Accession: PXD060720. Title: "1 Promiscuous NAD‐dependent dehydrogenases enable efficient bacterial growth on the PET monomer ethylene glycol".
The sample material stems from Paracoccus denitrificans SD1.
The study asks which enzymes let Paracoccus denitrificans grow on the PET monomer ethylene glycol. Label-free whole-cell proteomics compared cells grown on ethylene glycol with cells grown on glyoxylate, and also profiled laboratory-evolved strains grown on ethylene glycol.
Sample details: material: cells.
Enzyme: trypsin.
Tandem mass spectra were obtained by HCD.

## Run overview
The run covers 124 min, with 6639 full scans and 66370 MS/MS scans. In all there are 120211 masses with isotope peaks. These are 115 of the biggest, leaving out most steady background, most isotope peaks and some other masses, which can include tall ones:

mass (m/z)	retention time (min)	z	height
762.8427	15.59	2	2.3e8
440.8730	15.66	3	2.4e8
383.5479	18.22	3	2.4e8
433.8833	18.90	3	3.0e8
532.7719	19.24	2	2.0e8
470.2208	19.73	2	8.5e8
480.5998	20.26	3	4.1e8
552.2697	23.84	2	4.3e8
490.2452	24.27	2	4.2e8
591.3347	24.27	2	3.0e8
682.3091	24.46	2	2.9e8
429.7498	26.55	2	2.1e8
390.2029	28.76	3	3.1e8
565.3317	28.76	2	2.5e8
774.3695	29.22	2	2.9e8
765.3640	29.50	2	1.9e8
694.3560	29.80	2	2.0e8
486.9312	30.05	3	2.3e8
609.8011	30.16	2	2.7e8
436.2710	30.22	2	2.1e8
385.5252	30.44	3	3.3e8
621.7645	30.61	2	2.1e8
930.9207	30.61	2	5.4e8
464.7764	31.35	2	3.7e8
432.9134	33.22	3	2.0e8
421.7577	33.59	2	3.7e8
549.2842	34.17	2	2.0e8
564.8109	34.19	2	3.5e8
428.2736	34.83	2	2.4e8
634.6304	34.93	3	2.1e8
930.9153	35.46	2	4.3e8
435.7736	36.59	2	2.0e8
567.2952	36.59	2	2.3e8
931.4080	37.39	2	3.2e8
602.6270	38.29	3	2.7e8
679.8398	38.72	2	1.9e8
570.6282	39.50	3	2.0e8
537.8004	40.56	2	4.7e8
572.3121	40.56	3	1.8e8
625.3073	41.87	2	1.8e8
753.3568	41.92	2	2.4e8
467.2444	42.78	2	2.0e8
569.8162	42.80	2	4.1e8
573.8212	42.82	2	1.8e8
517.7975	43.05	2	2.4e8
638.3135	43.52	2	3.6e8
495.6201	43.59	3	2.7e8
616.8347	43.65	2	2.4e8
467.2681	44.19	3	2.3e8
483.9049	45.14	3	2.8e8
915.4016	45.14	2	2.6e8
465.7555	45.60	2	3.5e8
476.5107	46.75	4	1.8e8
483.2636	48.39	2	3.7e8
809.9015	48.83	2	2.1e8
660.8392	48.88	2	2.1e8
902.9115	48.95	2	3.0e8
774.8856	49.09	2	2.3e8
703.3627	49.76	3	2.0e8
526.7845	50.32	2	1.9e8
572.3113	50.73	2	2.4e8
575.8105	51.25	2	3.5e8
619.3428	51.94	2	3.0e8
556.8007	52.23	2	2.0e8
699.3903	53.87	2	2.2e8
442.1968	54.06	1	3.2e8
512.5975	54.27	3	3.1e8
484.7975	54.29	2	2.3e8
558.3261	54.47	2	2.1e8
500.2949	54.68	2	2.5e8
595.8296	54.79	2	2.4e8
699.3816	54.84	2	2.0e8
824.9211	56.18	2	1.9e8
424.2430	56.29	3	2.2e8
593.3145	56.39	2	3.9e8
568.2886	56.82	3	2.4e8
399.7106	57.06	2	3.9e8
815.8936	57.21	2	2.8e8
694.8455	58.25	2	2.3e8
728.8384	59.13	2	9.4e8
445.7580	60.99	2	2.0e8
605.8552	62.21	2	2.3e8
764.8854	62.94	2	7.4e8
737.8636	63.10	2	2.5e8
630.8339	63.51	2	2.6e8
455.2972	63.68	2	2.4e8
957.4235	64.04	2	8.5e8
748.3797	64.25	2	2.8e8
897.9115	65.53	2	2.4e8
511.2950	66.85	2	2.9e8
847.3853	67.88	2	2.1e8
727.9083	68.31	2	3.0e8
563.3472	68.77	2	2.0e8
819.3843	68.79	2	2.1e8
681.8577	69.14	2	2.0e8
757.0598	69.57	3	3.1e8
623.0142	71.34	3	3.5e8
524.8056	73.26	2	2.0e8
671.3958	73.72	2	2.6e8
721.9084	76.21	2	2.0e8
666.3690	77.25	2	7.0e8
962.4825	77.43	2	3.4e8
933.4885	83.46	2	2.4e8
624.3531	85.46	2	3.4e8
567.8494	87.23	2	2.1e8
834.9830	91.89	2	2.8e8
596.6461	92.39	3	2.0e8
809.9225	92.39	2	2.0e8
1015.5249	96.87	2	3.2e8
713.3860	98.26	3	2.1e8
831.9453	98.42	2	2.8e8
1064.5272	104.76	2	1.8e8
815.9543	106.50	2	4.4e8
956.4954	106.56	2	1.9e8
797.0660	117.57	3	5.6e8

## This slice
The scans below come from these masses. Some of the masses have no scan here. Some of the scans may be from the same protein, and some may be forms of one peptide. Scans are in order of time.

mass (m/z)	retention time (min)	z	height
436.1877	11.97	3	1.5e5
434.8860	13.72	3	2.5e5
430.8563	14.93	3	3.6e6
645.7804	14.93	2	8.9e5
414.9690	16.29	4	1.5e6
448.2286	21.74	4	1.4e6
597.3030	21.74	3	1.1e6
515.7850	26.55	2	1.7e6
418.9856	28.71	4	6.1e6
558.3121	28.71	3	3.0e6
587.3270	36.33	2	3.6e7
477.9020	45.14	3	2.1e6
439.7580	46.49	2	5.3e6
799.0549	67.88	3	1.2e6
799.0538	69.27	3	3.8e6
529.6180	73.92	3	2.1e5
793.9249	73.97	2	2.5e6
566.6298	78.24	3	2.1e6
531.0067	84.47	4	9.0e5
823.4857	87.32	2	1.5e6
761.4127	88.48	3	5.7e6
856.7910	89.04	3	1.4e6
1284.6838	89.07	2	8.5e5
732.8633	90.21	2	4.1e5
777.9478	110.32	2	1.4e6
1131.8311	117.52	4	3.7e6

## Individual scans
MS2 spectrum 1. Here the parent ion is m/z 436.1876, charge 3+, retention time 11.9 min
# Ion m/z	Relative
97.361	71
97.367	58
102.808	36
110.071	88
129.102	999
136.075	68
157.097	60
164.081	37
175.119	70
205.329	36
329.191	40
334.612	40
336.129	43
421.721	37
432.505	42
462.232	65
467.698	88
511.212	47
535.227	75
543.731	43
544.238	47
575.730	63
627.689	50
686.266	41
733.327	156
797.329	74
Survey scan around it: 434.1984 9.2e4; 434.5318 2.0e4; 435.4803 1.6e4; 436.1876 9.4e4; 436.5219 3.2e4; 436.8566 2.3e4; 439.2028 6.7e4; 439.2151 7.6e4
Suggested sequence: GVESHGMM[Oxidation]ASER [medium]; else GVESHGM[Oxidation]MASER [very low]
From: Phenylalanine--tRNA ligase beta subunit (pheT, A1B4B0)
Fragment assignments (best match): 110.071 immonium H, 129.102 a2, 157.097 b2, 175.119 y1, 462.232 y4, 467.698 y8²⁺, 511.212 y9²⁺, 543.731 y10-CH4SO²⁺, 575.730 y10²⁺, 733.327 y7-CH4SO, 797.329 y7

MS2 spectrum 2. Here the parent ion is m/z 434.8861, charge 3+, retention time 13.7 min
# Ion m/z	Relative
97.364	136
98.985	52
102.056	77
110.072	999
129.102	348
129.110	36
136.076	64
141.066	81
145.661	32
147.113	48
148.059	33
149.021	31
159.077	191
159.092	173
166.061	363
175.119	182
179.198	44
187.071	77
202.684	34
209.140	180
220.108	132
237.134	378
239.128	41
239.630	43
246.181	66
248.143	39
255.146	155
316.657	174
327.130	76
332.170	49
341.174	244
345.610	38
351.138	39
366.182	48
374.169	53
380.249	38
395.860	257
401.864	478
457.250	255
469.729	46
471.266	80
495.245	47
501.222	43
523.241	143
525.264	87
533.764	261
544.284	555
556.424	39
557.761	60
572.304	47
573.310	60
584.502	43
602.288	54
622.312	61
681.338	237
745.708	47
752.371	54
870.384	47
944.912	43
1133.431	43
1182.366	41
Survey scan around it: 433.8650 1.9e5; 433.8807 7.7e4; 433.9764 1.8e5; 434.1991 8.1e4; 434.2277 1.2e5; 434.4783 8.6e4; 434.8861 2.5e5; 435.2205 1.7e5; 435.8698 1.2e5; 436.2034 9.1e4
Suggested sequence: VHGAWAHSGGAPR [high]
From: Amidase, hydantoinase/carbamoylase family (Pden_3434, A1B7L1)
Fragment assignments: 110.072 immonium H, 159.092 immonium W, 175.119 y1, 209.140 a2, 237.134 b2, 255.146 y2-NH3, 332.170 y7-H2O²⁺, 341.174 y7²⁺, 401.864 y12³⁺, 457.250 y5, 469.729 y9²⁺, 533.764 y11²⁺, 544.284 y6, 602.288 y12²⁺, 622.312 b6, 681.338 y7, 752.371 y8

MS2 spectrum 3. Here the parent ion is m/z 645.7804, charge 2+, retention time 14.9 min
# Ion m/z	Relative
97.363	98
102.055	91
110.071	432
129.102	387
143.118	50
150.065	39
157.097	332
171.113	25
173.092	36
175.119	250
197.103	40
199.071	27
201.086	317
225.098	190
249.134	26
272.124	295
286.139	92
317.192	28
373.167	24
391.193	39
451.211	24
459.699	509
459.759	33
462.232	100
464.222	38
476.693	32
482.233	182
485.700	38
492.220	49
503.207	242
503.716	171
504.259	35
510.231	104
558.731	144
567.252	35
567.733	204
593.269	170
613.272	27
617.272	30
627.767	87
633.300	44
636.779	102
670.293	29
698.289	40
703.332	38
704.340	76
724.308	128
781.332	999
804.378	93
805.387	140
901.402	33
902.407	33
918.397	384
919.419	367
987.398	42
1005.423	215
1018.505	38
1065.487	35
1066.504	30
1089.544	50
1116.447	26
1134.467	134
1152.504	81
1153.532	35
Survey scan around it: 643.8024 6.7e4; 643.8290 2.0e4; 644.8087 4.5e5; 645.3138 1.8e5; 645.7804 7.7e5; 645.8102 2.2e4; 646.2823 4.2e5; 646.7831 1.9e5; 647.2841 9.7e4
Suggested sequence: GVESHGMMASER [high]
From: Phenylalanine--tRNA ligase beta subunit (pheT, A1B4B0)
Fragment assignments: 102.055 immonium E, 110.071 immonium H, 129.102 a2, 157.097 b2, 175.119 y1, 197.103 int. SH-CO, 225.098 int. SH, 286.139 b3, 373.167 b4, 391.193 y3, 459.699 y8²⁺, 462.232 y4, 482.233 a5, 492.220 b5-H2O, 503.207 y9²⁺, 510.231 b5, 558.731 b11²⁺, 567.252 b6, 567.733 y10²⁺, 593.269 y5, 617.272 y11²⁺, 636.779 prec-H2O²⁺, 670.293 a7, 698.289 b7, 724.308 y6, 781.332 y7, 918.397 y8, 987.398 b10, 1005.423 y9, 1116.447 b11, 1134.467 y10
Likely co-fragmented peptide: AEAVNTAEGEAAR (2+), giving 201.086 b2, 272.124 b3, 317.192 y3, 703.332 y7, 804.378 y8

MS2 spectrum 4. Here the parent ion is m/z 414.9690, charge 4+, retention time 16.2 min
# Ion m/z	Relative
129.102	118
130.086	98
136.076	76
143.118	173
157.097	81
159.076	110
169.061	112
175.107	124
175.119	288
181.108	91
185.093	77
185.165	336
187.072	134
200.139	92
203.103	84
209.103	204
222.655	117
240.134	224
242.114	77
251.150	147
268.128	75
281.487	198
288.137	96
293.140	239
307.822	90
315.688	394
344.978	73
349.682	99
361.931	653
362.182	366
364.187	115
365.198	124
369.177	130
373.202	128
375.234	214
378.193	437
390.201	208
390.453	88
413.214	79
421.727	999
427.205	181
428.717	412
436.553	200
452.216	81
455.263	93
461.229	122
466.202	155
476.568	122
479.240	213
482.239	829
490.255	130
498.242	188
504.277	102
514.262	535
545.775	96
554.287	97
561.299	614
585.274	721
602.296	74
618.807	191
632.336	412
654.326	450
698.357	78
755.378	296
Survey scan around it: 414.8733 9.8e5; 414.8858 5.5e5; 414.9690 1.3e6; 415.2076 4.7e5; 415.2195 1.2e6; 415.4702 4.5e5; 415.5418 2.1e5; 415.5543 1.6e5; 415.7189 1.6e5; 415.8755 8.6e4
Suggested sequence: VLHAEQHPDADRLR [high]
From: Phenylalanine--tRNA ligase beta subunit (pheT, A1B4B0)
Fragment assignments: 175.119 y1, 185.165 a2, 222.655 y3²⁺, 281.487 y7³⁺, 315.688 y5²⁺, 361.931 y12⁴⁺, 362.182 y12⁴⁺ iso1, 373.202 y6²⁺, 390.201 y13⁴⁺, 390.453 y13⁴⁺ iso1, 413.214 y7-NH3²⁺, 421.727 y7²⁺, 436.553 y11³⁺, 466.202 int. HAEQ, 482.239 y12³⁺, 490.255 y8²⁺, 545.775 y9-NH3²⁺, 554.287 y9²⁺, 618.807 y10²⁺, 654.326 y11²⁺
Likely co-fragmented peptide: EGVTTGISAHDR (3+), giving 187.072 b2, 427.205 y3, 498.242 y4, 585.274 y5, 698.357 y6, 755.378 y7

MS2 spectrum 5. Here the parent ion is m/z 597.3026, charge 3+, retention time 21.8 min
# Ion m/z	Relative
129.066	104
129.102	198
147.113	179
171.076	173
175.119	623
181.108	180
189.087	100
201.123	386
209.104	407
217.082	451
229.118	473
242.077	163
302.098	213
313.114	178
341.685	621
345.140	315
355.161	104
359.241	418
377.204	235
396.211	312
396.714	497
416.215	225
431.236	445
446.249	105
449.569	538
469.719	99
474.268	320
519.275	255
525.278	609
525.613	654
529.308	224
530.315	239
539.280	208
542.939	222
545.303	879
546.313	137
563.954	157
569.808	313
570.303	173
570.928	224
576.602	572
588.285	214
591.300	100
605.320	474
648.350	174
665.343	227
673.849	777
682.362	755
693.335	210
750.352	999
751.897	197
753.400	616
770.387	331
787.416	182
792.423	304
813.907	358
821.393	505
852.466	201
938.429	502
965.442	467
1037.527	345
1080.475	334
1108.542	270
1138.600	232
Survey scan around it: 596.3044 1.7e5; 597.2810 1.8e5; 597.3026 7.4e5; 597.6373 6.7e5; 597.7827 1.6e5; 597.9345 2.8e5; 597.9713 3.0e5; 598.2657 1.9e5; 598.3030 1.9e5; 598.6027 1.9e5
Suggested sequence: TDAGVHATGQVAHADLAR [high]
From: tRNA pseudouridine synthase A (truA, A1AZF2)
Fragment assignments: 129.066 int. AG, 175.119 y1, 181.108 int. HA-CO, 189.087 a2, 201.123 int. DL-CO, 209.104 int. HA, 217.082 b2, 229.118 int. DL, 341.685 y6²⁺, 345.140 b4, 359.241 y3, 377.204 y7²⁺, 469.719 b10²⁺, 474.268 y4, 519.275 y10²⁺, 525.278 y16³⁺, 525.613 y16³⁺ iso1, 545.303 y5, 569.808 y11²⁺, 591.300 prec-H2O³⁺, 605.320 y12²⁺, 665.343 y6-NH3, 673.849 y13²⁺, 682.362 y6, 751.897 y15²⁺, 753.400 y7, 787.416 y16²⁺, 852.466 y8, 938.429 b10, 1108.542 b12, 1138.600 y11

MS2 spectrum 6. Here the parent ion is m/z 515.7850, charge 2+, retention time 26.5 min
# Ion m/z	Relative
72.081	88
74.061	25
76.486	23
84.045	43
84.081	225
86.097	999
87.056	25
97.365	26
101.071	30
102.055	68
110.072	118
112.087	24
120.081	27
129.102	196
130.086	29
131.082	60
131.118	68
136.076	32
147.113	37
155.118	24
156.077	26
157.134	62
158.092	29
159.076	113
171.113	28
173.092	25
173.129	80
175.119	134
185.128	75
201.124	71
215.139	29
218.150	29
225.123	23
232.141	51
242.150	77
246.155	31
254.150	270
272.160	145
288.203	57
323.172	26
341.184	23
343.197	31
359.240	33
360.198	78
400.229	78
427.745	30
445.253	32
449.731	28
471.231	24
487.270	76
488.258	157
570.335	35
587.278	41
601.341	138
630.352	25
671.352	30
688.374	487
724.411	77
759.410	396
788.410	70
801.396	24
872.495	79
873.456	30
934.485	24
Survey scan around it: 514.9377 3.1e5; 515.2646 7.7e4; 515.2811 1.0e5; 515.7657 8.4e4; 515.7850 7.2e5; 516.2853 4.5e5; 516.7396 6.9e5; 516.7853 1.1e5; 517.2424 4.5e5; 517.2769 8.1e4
Suggested sequence: ASLASLQQGR [high]
From: Transcriptional regulator, Fis family (Pden_4989, A1BC05)
Fragment assignments: 84.045 immonium Q-NH3, 86.097 immonium L/I, 101.071 immonium Q, 112.087 immonium R-NH3, 131.082 a2, 157.134 int. LA-CO, 158.092 y1-NH3, 159.076 b2, 173.129 int. SL-CO, 175.119 y1, 185.128 int. LA, 201.124 int. SL, 232.141 y2, 242.150 int. LQ, 254.150 b3-H2O, 272.160 b3, 343.197 b4, 360.198 y3, 427.745 y8-H2O²⁺, 471.231 y4-NH3, 488.258 y4, 601.341 y5, 671.352 y6-NH3, 688.374 y6, 759.410 y7, 872.495 y8

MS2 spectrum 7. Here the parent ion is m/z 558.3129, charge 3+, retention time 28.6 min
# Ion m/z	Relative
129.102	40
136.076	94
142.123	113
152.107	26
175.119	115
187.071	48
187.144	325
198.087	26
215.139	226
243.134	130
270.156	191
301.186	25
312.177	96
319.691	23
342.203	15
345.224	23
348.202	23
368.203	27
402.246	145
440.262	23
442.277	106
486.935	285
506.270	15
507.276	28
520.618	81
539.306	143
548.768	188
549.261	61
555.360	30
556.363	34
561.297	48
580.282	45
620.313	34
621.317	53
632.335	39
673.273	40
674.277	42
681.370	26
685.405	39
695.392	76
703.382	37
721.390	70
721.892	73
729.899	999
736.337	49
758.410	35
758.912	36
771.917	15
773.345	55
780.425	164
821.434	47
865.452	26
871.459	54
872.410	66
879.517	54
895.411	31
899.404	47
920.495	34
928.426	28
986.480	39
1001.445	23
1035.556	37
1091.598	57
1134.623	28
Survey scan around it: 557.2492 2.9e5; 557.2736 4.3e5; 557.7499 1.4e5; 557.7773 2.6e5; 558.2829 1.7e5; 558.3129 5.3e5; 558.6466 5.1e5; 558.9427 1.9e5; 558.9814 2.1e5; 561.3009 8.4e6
Suggested sequence: ITPNRPDALGVHGVAR [high]
From: Phenylalanine--tRNA ligase beta subunit (pheT, A1B4B0)
Fragment assignments: 175.119 y1, 187.071 int. DA, 187.144 a2, 215.139 b2, 270.156 y5²⁺, 319.691 y6²⁺, 345.224 y3, 348.202 y7²⁺, 368.203 int. PNR, 402.246 y4, 440.262 y9²⁺, 486.935 y14³⁺, 520.618 y15³⁺, 539.306 y5, 580.282 int. PNRPD, 681.370 y13²⁺, 695.392 y7, 721.390 y14-NH3²⁺, 721.892 y14-NH3²⁺ iso1, 729.899 y14²⁺, 771.917 y15-NH3²⁺, 780.425 y15²⁺, 865.452 b8, 879.517 y9, 1035.556 b10, 1091.598 y11, 1134.623 b11

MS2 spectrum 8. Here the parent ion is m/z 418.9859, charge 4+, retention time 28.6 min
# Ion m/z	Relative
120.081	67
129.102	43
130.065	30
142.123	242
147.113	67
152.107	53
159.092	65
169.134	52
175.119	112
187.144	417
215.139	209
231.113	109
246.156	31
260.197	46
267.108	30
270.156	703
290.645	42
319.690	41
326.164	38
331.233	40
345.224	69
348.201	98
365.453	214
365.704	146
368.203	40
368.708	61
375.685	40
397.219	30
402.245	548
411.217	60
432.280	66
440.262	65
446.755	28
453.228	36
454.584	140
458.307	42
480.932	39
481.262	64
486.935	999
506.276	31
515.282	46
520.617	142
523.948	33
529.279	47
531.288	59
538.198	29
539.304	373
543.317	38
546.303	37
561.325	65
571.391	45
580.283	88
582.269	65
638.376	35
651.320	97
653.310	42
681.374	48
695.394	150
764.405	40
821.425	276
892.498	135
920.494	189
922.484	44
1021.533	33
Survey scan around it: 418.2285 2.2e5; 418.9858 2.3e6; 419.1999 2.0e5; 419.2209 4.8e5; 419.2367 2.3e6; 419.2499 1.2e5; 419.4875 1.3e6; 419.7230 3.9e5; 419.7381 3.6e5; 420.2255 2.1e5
Same neutral mass as scan 7, in a different charge state and at about the same time. Recurring here: that scan's y5²⁺, y6²⁺, y7, y7²⁺, y9²⁺, y13²⁺, y14³⁺ and y15³⁺.
Suggested sequence: ITPNRPDALGVHGVAR [high]
From: Phenylalanine--tRNA ligase beta subunit (pheT, A1B4B0)
Fragment assignments: 175.119 y1, 187.144 a2, 215.139 b2, 246.156 y2, 270.156 y5²⁺, 319.690 y6²⁺, 345.224 y3, 348.201 y7²⁺, 365.453 y14⁴⁺, 365.704 y14⁴⁺ iso1, 368.203 int. PNR, 402.245 y4, 440.262 y9²⁺, 454.584 y13³⁺, 481.262 b9-NH3²⁺, 486.935 y14³⁺, 520.617 y15³⁺, 539.304 y5, 546.303 y11²⁺, 580.283 int. PNRPD, 638.376 y6, 651.320 int. PNRPDA, 681.374 y13²⁺, 695.394 y7

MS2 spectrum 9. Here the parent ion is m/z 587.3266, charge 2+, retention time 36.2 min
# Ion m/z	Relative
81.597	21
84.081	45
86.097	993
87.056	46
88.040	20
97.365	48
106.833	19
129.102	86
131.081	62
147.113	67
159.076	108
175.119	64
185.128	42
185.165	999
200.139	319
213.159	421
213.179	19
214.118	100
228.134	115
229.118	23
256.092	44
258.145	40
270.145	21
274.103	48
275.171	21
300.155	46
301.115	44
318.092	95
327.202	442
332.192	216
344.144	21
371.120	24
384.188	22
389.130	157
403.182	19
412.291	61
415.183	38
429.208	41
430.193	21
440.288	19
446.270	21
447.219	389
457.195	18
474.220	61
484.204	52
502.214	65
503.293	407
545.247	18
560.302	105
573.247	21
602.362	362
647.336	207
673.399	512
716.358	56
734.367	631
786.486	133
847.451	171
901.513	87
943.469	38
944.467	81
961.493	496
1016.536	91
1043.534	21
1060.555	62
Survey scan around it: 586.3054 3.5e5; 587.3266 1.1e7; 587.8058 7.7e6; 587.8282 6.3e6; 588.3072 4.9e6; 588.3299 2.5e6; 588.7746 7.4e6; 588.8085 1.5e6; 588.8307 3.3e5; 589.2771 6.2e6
Suggested sequence: none found
Several fragments fit a peptide of similar m/z: ASDDLAVGGTLR (2+), giving 159.076 b2, 175.119 y1, 274.103 b3, 389.130 b4, 446.270 y4, 502.214 b5, 503.293 y5, 602.362 y6, 673.399 y7, 786.486 y8, 901.513 y9, 1016.536 y10

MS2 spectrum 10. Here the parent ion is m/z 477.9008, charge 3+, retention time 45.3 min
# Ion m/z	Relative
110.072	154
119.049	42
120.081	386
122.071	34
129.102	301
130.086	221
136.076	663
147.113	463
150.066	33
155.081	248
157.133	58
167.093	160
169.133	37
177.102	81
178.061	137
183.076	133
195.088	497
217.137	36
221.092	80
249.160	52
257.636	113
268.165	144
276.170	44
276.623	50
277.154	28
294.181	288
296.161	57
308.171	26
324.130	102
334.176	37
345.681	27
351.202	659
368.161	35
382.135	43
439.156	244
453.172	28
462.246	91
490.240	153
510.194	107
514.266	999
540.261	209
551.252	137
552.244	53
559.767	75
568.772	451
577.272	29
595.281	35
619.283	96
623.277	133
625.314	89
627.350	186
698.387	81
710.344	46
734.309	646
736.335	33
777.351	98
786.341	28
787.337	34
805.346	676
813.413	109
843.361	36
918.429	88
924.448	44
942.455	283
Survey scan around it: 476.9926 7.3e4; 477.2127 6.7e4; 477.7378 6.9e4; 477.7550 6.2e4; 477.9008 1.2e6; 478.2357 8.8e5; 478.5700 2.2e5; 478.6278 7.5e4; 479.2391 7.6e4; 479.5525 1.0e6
Suggested sequence: unassigned

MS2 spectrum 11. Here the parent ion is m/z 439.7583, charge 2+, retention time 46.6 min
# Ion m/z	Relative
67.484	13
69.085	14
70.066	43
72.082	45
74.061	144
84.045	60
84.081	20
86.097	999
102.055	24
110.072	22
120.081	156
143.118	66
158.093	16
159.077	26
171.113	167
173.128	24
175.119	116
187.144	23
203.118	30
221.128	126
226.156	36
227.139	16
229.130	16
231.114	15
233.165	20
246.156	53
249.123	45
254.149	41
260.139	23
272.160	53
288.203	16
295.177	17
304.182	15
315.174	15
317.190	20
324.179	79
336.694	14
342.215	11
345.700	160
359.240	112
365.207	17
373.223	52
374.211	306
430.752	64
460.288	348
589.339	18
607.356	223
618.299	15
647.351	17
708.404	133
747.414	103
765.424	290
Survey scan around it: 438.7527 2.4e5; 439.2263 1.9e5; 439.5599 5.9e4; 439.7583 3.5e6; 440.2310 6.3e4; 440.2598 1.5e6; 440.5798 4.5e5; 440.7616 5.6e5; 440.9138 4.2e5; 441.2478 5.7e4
Suggested sequence: LGTFTLAR [high]
From: Phenylalanine--tRNA ligase beta subunit (pheT, A1B4B0)
Fragment assignments: 74.061 immonium T, 86.097 immonium L/I, 120.081 immonium F, 143.118 a2, 158.093 y1-NH3, 159.077 int. GT, 171.113 b2, 175.119 y1, 221.128 int. TF-CO, 229.130 y2-NH3, 231.114 int. TF-H2O, 246.156 y2, 249.123 int. TF, 254.149 b3-H2O, 272.160 b3, 295.177 y5-H2O²⁺, 304.182 y5²⁺, 342.215 y3-NH3, 345.700 y6-H2O²⁺, 359.240 y3, 374.211 y7-H2O²⁺, 430.752 prec-H2O²⁺, 460.288 y4, 589.339 y5-H2O, 607.356 y5, 708.404 y6, 747.414 y7-H2O, 765.424 y7

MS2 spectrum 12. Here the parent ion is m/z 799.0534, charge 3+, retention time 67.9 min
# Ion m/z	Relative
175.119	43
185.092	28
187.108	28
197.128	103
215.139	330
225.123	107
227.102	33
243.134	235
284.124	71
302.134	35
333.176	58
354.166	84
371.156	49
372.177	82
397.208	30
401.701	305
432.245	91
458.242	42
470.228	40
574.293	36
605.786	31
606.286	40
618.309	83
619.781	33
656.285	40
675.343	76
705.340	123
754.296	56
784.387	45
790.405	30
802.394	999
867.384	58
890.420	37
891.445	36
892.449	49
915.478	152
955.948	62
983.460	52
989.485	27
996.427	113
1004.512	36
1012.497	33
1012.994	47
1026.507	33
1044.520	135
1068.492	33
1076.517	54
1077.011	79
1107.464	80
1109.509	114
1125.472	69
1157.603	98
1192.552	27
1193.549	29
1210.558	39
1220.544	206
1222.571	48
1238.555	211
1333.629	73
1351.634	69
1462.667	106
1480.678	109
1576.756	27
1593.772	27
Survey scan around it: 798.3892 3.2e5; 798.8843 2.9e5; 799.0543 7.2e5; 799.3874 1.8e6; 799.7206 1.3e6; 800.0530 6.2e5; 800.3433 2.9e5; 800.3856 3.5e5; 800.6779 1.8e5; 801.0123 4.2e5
Suggested sequence: ELELSDEHN[Deamidated]GIIELPSGEVGEK [fairly high]
From: Phenylalanine--tRNA ligase beta subunit (pheT, A1B4B0)
Fragment assignments: 185.092 int. PS, 215.139 a2, 225.123 b2-H2O, 243.134 b2, 333.176 y3, 354.166 b3-H2O, 371.156 int. PSGE, 372.177 b3, 401.701 y8²⁺, 432.245 y4, 458.242 y9²⁺, 618.309 y6, 619.781 b11²⁺, 705.340 y7, 784.387 y8-H2O, 790.405 y15²⁺, 802.394 y8, 915.478 y9, 955.948 y18²⁺, 1012.497 y19²⁺, 1012.994 y19²⁺ iso1, 1026.507 y10-H2O, 1044.520 y10, 1068.492 y20-NH3²⁺, 1077.011 y20²⁺, 1107.464 b10-H2O, 1125.472 b10, 1157.603 y11, 1210.558 a11, 1220.544 b11-H2O, 1238.555 b11, 1333.629 b12-H2O, 1351.634 b12, 1462.667 b13-H2O, 1480.678 b13, 1593.772 b14

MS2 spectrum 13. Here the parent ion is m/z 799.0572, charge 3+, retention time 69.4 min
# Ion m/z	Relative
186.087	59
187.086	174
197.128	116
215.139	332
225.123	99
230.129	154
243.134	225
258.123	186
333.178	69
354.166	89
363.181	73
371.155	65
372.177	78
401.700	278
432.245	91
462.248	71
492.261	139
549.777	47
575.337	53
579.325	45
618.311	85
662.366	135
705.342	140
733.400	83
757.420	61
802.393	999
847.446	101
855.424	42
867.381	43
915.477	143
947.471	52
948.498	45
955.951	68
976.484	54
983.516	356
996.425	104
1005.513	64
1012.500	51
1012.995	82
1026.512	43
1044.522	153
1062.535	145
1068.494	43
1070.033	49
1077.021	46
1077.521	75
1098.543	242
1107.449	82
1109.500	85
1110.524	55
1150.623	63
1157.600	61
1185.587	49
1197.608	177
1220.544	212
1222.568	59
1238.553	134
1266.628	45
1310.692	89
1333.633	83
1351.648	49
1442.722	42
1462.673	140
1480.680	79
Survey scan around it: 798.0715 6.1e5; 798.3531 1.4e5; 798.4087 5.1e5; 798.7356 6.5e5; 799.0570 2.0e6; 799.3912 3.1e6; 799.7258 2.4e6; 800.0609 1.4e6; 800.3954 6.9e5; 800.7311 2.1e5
Same precursor as scan 12. Shared peaks include scan 12's y8, y8²⁺, y9, y10, y11, y18²⁺, y19²⁺ and y20²⁺.
Suggested sequence: ELELSDEHN[Deamidated]GIIELPSGEVGEK [fairly high]
From: Phenylalanine--tRNA ligase beta subunit (pheT, A1B4B0)
Fragment assignments: 215.139 a2, 225.123 b2-H2O, 243.134 b2, 333.178 y3, 354.166 b3-H2O, 371.155 int. PSGE, 372.177 b3, 401.700 y8²⁺, 432.245 y4, 618.311 y6, 705.342 y7, 802.393 y8, 915.477 y9, 955.951 y18²⁺, 1012.500 y19²⁺, 1012.995 y19²⁺ iso1, 1026.512 y10-H2O, 1044.522 y10, 1068.494 y20-NH3²⁺, 1077.021 y20²⁺, 1077.521 y20²⁺ iso1, 1107.449 b10-H2O, 1157.600 y11, 1220.544 b11-H2O, 1238.553 b11, 1310.692 y13-NH3, 1333.633 b12-H2O, 1351.648 b12, 1462.673 b13-H2O, 1480.680 b13

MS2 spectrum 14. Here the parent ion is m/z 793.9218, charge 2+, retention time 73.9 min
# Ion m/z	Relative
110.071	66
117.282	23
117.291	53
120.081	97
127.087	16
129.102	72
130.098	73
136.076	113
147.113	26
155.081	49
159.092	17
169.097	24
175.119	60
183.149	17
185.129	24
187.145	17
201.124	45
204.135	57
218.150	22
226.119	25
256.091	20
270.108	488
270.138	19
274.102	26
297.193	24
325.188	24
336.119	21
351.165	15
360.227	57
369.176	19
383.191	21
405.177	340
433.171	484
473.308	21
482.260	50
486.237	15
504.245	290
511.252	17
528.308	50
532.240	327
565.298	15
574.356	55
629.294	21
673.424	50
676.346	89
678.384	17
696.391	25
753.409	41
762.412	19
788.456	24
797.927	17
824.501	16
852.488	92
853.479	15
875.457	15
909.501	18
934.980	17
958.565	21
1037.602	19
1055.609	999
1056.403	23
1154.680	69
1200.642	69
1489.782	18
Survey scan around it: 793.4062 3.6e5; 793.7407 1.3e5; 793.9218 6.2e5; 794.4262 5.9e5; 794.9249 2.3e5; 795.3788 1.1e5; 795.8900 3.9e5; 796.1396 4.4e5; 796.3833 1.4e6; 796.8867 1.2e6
Suggested sequence: PGDYVPGIDVTLGVGK [high]
From: Phenylalanine--tRNA ligase beta subunit (pheT, A1B4B0)
Fragment assignments: 127.087 a2, 129.102 y1-H2O, 136.076 immonium Y, 147.113 y1, 155.081 b2, 201.124 int. VT, 204.135 y2, 270.108 b3, 336.119 int. GDY, 360.227 y4, 383.191 int. PGID, 405.177 a4, 433.171 b4, 473.308 y5, 482.260 int. PGIDV, 504.245 a5, 528.308 y11²⁺, 532.240 b5, 574.356 y6, 629.294 b6, 673.424 y7, 788.456 y8, 958.565 y10, 1037.602 y11-H2O, 1055.609 y11, 1154.680 y12, 1489.782 y15

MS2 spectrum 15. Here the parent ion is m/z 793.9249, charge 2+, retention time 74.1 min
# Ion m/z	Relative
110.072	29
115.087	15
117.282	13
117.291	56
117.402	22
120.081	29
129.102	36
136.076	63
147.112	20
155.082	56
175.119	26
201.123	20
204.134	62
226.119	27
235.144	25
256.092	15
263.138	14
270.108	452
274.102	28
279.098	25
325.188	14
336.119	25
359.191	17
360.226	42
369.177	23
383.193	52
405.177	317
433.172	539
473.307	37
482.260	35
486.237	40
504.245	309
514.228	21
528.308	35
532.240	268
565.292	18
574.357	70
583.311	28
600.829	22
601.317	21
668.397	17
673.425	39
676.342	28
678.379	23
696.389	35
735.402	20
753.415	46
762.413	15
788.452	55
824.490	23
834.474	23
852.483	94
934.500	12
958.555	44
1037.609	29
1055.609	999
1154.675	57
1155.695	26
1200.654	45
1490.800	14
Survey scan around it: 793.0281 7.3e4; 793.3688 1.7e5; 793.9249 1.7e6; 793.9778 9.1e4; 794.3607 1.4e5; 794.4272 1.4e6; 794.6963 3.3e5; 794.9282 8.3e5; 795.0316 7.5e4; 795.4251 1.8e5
The same precursor as scan 14 and at about the same time. Shared peaks include that scan's y5, y6, y7, y8, y10, y11, y11²⁺ and y12.
Suggested sequence: PGDYVPGIDVTLGVGK [high]
From: Phenylalanine--tRNA ligase beta subunit (pheT, A1B4B0)
Fragment assignments: 129.102 y1-H2O, 136.076 immonium Y, 147.112 y1, 155.082 b2, 201.123 int. VT, 204.134 y2, 235.144 int. YV-CO, 263.138 int. YV, 270.108 b3, 279.098 int. DY, 336.119 int. GDY, 360.226 y4, 383.193 int. PGID, 405.177 a4, 433.172 b4, 473.307 y5, 482.260 int. PGIDV, 504.245 a5, 514.228 b5-H2O, 528.308 y11²⁺, 532.240 b5, 574.357 y6, 583.311 int. PGIDVT, 673.425 y7, 788.452 y8, 958.555 y10, 1055.609 y11, 1154.675 y12

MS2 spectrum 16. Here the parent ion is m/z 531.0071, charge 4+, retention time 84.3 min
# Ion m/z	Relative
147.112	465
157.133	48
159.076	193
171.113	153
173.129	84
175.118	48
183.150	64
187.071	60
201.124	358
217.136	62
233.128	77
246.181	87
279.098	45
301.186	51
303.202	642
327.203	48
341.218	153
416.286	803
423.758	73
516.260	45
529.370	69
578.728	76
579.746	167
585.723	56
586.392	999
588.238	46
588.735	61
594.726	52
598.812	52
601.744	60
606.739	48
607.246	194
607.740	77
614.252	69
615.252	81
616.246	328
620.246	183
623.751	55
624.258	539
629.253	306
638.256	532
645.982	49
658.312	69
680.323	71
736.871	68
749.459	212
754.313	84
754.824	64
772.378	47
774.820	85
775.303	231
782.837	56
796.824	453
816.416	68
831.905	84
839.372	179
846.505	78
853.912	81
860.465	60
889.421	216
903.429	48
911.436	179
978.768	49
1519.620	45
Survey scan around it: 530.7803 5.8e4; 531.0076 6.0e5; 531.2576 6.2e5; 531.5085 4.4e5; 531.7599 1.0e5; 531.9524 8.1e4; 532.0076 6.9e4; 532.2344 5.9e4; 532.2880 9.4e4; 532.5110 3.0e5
Suggested sequence: none found

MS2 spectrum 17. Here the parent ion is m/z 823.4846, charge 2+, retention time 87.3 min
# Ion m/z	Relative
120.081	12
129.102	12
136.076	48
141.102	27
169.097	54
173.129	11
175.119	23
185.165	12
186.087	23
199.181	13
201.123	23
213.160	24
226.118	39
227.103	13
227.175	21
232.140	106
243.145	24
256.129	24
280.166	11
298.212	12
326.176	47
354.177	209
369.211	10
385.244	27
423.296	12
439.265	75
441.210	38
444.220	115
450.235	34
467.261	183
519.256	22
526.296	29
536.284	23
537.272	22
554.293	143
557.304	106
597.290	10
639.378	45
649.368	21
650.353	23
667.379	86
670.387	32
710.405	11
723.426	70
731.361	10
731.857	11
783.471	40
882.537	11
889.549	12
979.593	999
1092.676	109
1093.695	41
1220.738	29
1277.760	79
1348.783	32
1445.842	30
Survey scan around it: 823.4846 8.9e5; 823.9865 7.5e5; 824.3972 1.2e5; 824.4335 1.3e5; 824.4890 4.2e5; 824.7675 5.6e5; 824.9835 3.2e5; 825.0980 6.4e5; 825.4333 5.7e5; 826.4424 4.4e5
Suggested sequence: ISPAGQIPVLILPDGR [high]
From: Glutathione S-transferase, N-terminal domain (Pden_0059, A1AY32)
Fragment assignments: 141.102 int. PA-CO, 169.097 int. PA, 173.129 a2, 175.119 y1, 185.165 int. VL-CO, 186.087 int. GQ, 199.181 int. LI-CO, 201.123 b2, 213.160 int. VL, 226.118 int. PAG, 227.175 int. LI, 232.140 y2, 256.129 int. SPA, 280.166 b3-H2O, 354.177 int. PAGQ, 369.211 b4, 423.296 int. IPVL, 444.220 y4, 467.261 int. PAGQI, 526.296 a6, 536.284 b6-H2O, 537.272 b6-NH3, 554.293 b6, 557.304 y5, 639.378 y12²⁺, 649.368 b7-H2O, 650.353 b7-NH3, 667.379 b7, 670.387 y6, 723.426 y14²⁺, 783.471 y7, 882.537 y8, 979.593 y9, 1092.676 y10, 1220.738 y11, 1277.760 y12, 1348.783 y13, 1445.842 y14

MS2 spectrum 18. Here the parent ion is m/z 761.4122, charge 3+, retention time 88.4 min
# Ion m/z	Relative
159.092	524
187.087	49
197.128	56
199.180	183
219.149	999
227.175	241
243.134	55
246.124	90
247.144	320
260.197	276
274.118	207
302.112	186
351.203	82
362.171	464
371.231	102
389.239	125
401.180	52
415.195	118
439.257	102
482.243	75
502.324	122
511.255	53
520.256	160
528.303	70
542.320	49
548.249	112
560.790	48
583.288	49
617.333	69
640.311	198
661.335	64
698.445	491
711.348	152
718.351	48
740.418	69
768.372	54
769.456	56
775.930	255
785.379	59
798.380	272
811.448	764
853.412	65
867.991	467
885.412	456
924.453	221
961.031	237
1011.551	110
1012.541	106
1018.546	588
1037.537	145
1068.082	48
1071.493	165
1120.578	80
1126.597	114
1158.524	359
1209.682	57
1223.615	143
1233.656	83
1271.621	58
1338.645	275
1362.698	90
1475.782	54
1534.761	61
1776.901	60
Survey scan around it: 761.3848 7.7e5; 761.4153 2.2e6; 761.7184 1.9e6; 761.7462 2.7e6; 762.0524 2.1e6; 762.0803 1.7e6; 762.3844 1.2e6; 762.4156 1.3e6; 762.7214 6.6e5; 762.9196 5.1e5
Suggested sequence: FVDWLAANRPEAVDPVIEIK [high]
From: Phenylalanine--tRNA ligase beta subunit (pheT, A1B4B0)
Fragment assignments: 159.092 immonium W, 197.128 int. PV, 219.149 a2, 243.134 int. IE, 247.144 b2, 260.197 y2, 274.118 int. DW-CO, 302.112 int. DW, 362.171 b3, 371.231 y3-H2O, 389.239 y3, 401.180 int. VDW, 415.195 int. DWL, 439.257 int. PVIE, 502.324 y4, 520.256 a4, 548.249 b4, 661.335 b5, 698.445 y6, 740.418 y13²⁺, 775.930 y14²⁺, 811.448 y15²⁺, 867.991 y16²⁺, 961.031 y17²⁺, 1018.546 y18²⁺, 1068.082 y19²⁺, 1209.682 y11
Likely co-fragmented peptide: ILISDVQGNAISWSSAGTMGFK (3+), giving 227.175 b2, 351.203 y3, 482.243 y4, 542.320 b5, 583.288 y5, 640.311 y6, 711.348 y7, 798.380 y8, 885.412 y9, 1011.551 b10, 1071.493 y10, 1158.524 y11

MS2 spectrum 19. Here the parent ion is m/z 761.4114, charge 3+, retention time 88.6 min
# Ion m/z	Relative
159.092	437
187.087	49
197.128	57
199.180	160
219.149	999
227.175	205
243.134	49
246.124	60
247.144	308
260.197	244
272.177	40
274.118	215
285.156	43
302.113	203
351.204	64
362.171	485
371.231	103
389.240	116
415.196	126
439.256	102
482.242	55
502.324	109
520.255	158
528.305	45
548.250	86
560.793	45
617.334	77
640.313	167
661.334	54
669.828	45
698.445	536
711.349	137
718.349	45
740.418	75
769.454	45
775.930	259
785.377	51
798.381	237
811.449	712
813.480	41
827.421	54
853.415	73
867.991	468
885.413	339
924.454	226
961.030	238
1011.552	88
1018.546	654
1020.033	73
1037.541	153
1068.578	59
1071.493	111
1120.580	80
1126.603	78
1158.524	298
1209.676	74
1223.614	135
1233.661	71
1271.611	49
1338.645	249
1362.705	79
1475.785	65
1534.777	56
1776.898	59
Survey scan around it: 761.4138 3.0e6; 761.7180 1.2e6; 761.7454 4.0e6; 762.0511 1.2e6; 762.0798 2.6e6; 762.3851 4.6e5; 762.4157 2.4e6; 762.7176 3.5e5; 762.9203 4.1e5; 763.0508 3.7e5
The same precursor as scan 18 and at about the same time. The peaks in common include scan 18's y6, y11, y13²⁺, y14²⁺, y15²⁺, y16²⁺, y17²⁺ and y18²⁺.
Suggested sequence: FVDWLAANRPEAVDPVIEIK [high]
From: Phenylalanine--tRNA ligase beta subunit (pheT, A1B4B0)
Fragment assignments: 159.092 immonium W, 197.128 int. PV, 219.149 a2, 243.134 int. IE, 247.144 b2, 260.197 y2, 274.118 int. DW-CO, 302.113 int. DW, 362.171 b3, 371.231 y3-H2O, 389.240 y3, 415.196 int. DWL, 439.256 int. PVIE, 502.324 y4, 520.255 a4, 548.250 b4, 661.334 b5, 698.445 y6, 740.418 y13²⁺, 775.930 y14²⁺, 811.449 y15²⁺, 813.480 y7, 867.991 y16²⁺, 961.030 y17²⁺, 1018.546 y18²⁺, 1209.676 y11
Likely co-fragmented peptide: ILISDVQGNAISWSSAGTMGFK (3+), giving 227.175 b2, 351.204 y3, 482.242 y4, 640.313 y6, 711.349 y7, 798.381 y8, 885.413 y9, 1011.552 b10, 1071.493 y10, 1158.524 y11, 1271.611 y12

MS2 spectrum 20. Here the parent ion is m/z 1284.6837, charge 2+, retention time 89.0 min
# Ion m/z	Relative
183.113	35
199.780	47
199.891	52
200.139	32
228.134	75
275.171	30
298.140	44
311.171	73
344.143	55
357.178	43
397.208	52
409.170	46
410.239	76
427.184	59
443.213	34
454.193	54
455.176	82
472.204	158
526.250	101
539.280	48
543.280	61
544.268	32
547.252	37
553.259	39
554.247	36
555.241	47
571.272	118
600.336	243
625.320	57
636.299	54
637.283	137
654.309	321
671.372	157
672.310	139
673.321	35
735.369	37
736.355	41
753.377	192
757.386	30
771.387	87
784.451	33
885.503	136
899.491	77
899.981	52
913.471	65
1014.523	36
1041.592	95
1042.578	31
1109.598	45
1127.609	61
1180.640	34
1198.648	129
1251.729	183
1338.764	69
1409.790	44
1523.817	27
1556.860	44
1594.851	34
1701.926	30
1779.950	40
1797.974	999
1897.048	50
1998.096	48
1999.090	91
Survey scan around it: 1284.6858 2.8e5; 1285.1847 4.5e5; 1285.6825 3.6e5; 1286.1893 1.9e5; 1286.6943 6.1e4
Suggested sequence: QVEDVTVPGSFASPIGVTIAPEVAGK [high]
From: Phenylalanine--tRNA ligase beta subunit (pheT, A1B4B0)
Fragment assignments: 200.139 a2, 228.134 b2, 275.171 y3, 298.140 int. APE, 344.143 int. VED, 357.178 b3, 397.208 int. APEV, 443.213 int. VEDV, 454.193 b4-H2O, 455.176 b4-NH3, 472.204 b4, 543.280 a5, 547.252 int. PGSFAS, 553.259 b5-H2O, 554.247 b5-NH3, 571.272 b5, 600.336 y6, 654.309 b6-H2O, 671.372 y7, 753.377 b7-H2O, 771.387 b7, 784.451 y8, 885.503 y9, 899.491 y19²⁺, 1041.592 y11, 1251.729 y13, 1338.764 y14, 1409.790 y15, 1556.860 y16, 1779.950 y19-H2O, 1797.974 y19, 1897.048 y20, 1998.096 y21, 1999.090 y21 iso1

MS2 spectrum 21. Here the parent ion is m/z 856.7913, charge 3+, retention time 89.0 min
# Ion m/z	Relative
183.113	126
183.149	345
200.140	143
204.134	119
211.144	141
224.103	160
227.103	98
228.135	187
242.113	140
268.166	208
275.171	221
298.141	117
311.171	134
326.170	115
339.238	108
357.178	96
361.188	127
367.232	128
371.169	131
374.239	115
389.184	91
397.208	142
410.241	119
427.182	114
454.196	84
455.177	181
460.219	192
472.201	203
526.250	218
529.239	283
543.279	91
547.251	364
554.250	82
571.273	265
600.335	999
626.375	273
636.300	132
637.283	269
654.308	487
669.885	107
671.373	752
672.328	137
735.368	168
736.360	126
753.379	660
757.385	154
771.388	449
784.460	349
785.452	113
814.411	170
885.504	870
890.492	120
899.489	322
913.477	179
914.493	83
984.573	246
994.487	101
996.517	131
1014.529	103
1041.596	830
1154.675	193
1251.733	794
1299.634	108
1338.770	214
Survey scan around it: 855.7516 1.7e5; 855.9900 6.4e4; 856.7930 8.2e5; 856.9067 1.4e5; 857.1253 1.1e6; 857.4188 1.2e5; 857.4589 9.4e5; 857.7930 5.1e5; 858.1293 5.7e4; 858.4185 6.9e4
Same neutral mass as scan 20, in a different charge state and at about the same time. Shared peaks include scan 20's y6, y7, y8, y9, y11, y13, y14 and y19²⁺.
Suggested sequence: QVEDVTVPGSFASPIGVTIAPEVAGK [high]
From: Phenylalanine--tRNA ligase beta subunit (pheT, A1B4B0)
Fragment assignments: 183.149 int. PI-CO, 200.140 a2, 204.134 y2, 211.144 int. PI, 224.103 int. PGS-H2O, 227.103 int. PE, 228.135 b2, 242.113 int. PGS, 268.166 int. PIG, 275.171 y3, 298.141 int. APE, 326.170 int. PEV, 357.178 b3, 367.232 int. PIGV, 374.239 y4, 389.184 int. PGSF, 397.208 int. APEV, 454.196 b4-H2O, 455.177 b4-NH3, 460.219 int. PGSFA, 472.201 b4, 543.279 a5, 547.251 int. PGSFAS, 554.250 b5-NH3, 571.273 b5, 600.335 y6, 626.375 y13²⁺, 654.308 b6-H2O, 669.885 y14²⁺, 671.373 y7, 753.379 b7-H2O, 771.388 b7, 784.460 y8, 885.504 y9, 890.492 y19-H2O²⁺, 899.489 y19²⁺, 984.573 y10, 994.487 b10-H2O, 1041.596 y11, 1154.675 y12, 1251.733 y13, 1299.634 b13-H2O, 1338.770 y14

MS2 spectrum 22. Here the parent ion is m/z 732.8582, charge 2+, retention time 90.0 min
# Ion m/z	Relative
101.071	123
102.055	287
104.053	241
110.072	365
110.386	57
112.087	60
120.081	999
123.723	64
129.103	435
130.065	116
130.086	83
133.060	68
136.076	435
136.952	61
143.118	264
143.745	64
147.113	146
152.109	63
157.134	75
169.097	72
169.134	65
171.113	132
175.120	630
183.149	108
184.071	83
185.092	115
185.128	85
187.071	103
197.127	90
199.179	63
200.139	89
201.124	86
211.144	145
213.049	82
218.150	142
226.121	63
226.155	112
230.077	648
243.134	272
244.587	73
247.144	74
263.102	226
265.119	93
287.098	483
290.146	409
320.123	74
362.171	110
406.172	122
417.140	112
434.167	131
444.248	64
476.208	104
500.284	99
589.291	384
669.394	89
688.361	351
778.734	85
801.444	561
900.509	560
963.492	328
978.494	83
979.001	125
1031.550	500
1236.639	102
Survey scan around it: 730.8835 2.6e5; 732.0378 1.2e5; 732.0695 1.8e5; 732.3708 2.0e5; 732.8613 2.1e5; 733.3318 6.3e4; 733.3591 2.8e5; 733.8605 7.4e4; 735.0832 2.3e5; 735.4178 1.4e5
Suggested sequence: NDGFMVLVLADDR [high]
From: TPM domain-containing protein (Pden_4501, A1BAM1)
Fragment assignments: 104.053 immonium M, 112.087 immonium R-NH3, 120.081 immonium F, 157.134 int. LA-CO, 175.120 y1, 185.128 int. LA, 187.071 int. AD, 213.049 b2-NH3, 230.077 b2, 287.098 b3, 290.146 y2, 320.123 int. DGF, 406.172 a4, 417.140 b4-NH3, 434.167 b4, 476.208 y4, 589.291 y5, 688.361 y6, 801.444 y7, 900.509 y8, 1031.550 y9

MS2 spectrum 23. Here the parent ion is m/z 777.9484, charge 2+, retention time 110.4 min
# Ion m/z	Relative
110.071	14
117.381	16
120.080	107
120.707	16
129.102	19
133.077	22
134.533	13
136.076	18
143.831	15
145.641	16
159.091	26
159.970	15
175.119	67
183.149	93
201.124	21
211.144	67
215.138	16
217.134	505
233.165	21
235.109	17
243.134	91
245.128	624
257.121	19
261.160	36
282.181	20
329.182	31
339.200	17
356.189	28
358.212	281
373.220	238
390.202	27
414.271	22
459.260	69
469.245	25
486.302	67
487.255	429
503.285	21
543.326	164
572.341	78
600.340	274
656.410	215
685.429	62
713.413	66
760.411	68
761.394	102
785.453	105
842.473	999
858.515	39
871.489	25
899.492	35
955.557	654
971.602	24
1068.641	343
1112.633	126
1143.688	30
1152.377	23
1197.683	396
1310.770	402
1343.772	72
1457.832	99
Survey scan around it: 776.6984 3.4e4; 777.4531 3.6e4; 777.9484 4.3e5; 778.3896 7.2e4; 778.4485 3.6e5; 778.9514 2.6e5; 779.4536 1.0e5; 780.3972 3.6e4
Suggested sequence: unknown

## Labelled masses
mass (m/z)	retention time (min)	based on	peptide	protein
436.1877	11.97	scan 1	GVESHGMM[Oxidation]ASER (site uncertain)	pheT
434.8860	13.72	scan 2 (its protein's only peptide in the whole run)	VHGAWAHSGGAPR	Amidase, hydantoinase/carbamoylase family (A1B7L1) (rests on one peptide)
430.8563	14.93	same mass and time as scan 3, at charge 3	GVESHGMMASER	pheT
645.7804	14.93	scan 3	GVESHGMMASER	pheT
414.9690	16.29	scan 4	VLHAEQHPDADRLR	pheT
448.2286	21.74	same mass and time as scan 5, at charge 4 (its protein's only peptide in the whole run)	TDAGVHATGQVAHADLAR	truA (rests on one peptide)
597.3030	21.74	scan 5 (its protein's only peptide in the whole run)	TDAGVHATGQVAHADLAR	truA (rests on one peptide)
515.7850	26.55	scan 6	ASLASLQQGR	Transcriptional regulator, Fis family (A1BC05)
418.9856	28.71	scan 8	ITPNRPDALGVHGVAR	pheT
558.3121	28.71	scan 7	ITPNRPDALGVHGVAR	pheT
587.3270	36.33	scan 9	unlabelled	-
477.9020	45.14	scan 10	unlabelled	-
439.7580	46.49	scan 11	LGTFTLAR	pheT
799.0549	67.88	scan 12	ELELSDEHN[Deamidated]GIIELPSGEVGEK	pheT
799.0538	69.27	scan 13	ELELSDEHN[Deamidated]GIIELPSGEVGEK	pheT
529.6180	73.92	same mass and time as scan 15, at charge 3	PGDYVPGIDVTLGVGK	pheT
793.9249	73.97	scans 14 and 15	PGDYVPGIDVTLGVGK	pheT
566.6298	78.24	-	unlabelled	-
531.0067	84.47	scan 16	unlabelled	-
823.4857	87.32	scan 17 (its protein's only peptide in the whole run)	ISPAGQIPVLILPDGR	Glutathione S-transferase, N-terminal domain (A1AY32) (rests on one peptide)
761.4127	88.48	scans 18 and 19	FVDWLAANRPEAVDPVIEIK	pheT
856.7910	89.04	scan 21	QVEDVTVPGSFASPIGVTIAPEVAGK	pheT
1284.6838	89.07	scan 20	QVEDVTVPGSFASPIGVTIAPEVAGK	pheT
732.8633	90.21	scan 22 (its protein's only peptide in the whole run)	NDGFMVLVLADDR	TPM domain-containing protein (A1BAM1) (rests on one peptide)
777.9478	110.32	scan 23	unlabelled	-
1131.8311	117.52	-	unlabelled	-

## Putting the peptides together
- Scans 1, 3, 4, 7, 8, 11, 12, 13, 14, 15, 18, 19, 20 and 21: 8 peptides of Phenylalanine--tRNA ligase beta subunit (pheT, A1B4B0). These scans cover residues 42-63, 94-109, 112-181 and 193-218 of its 795 residues.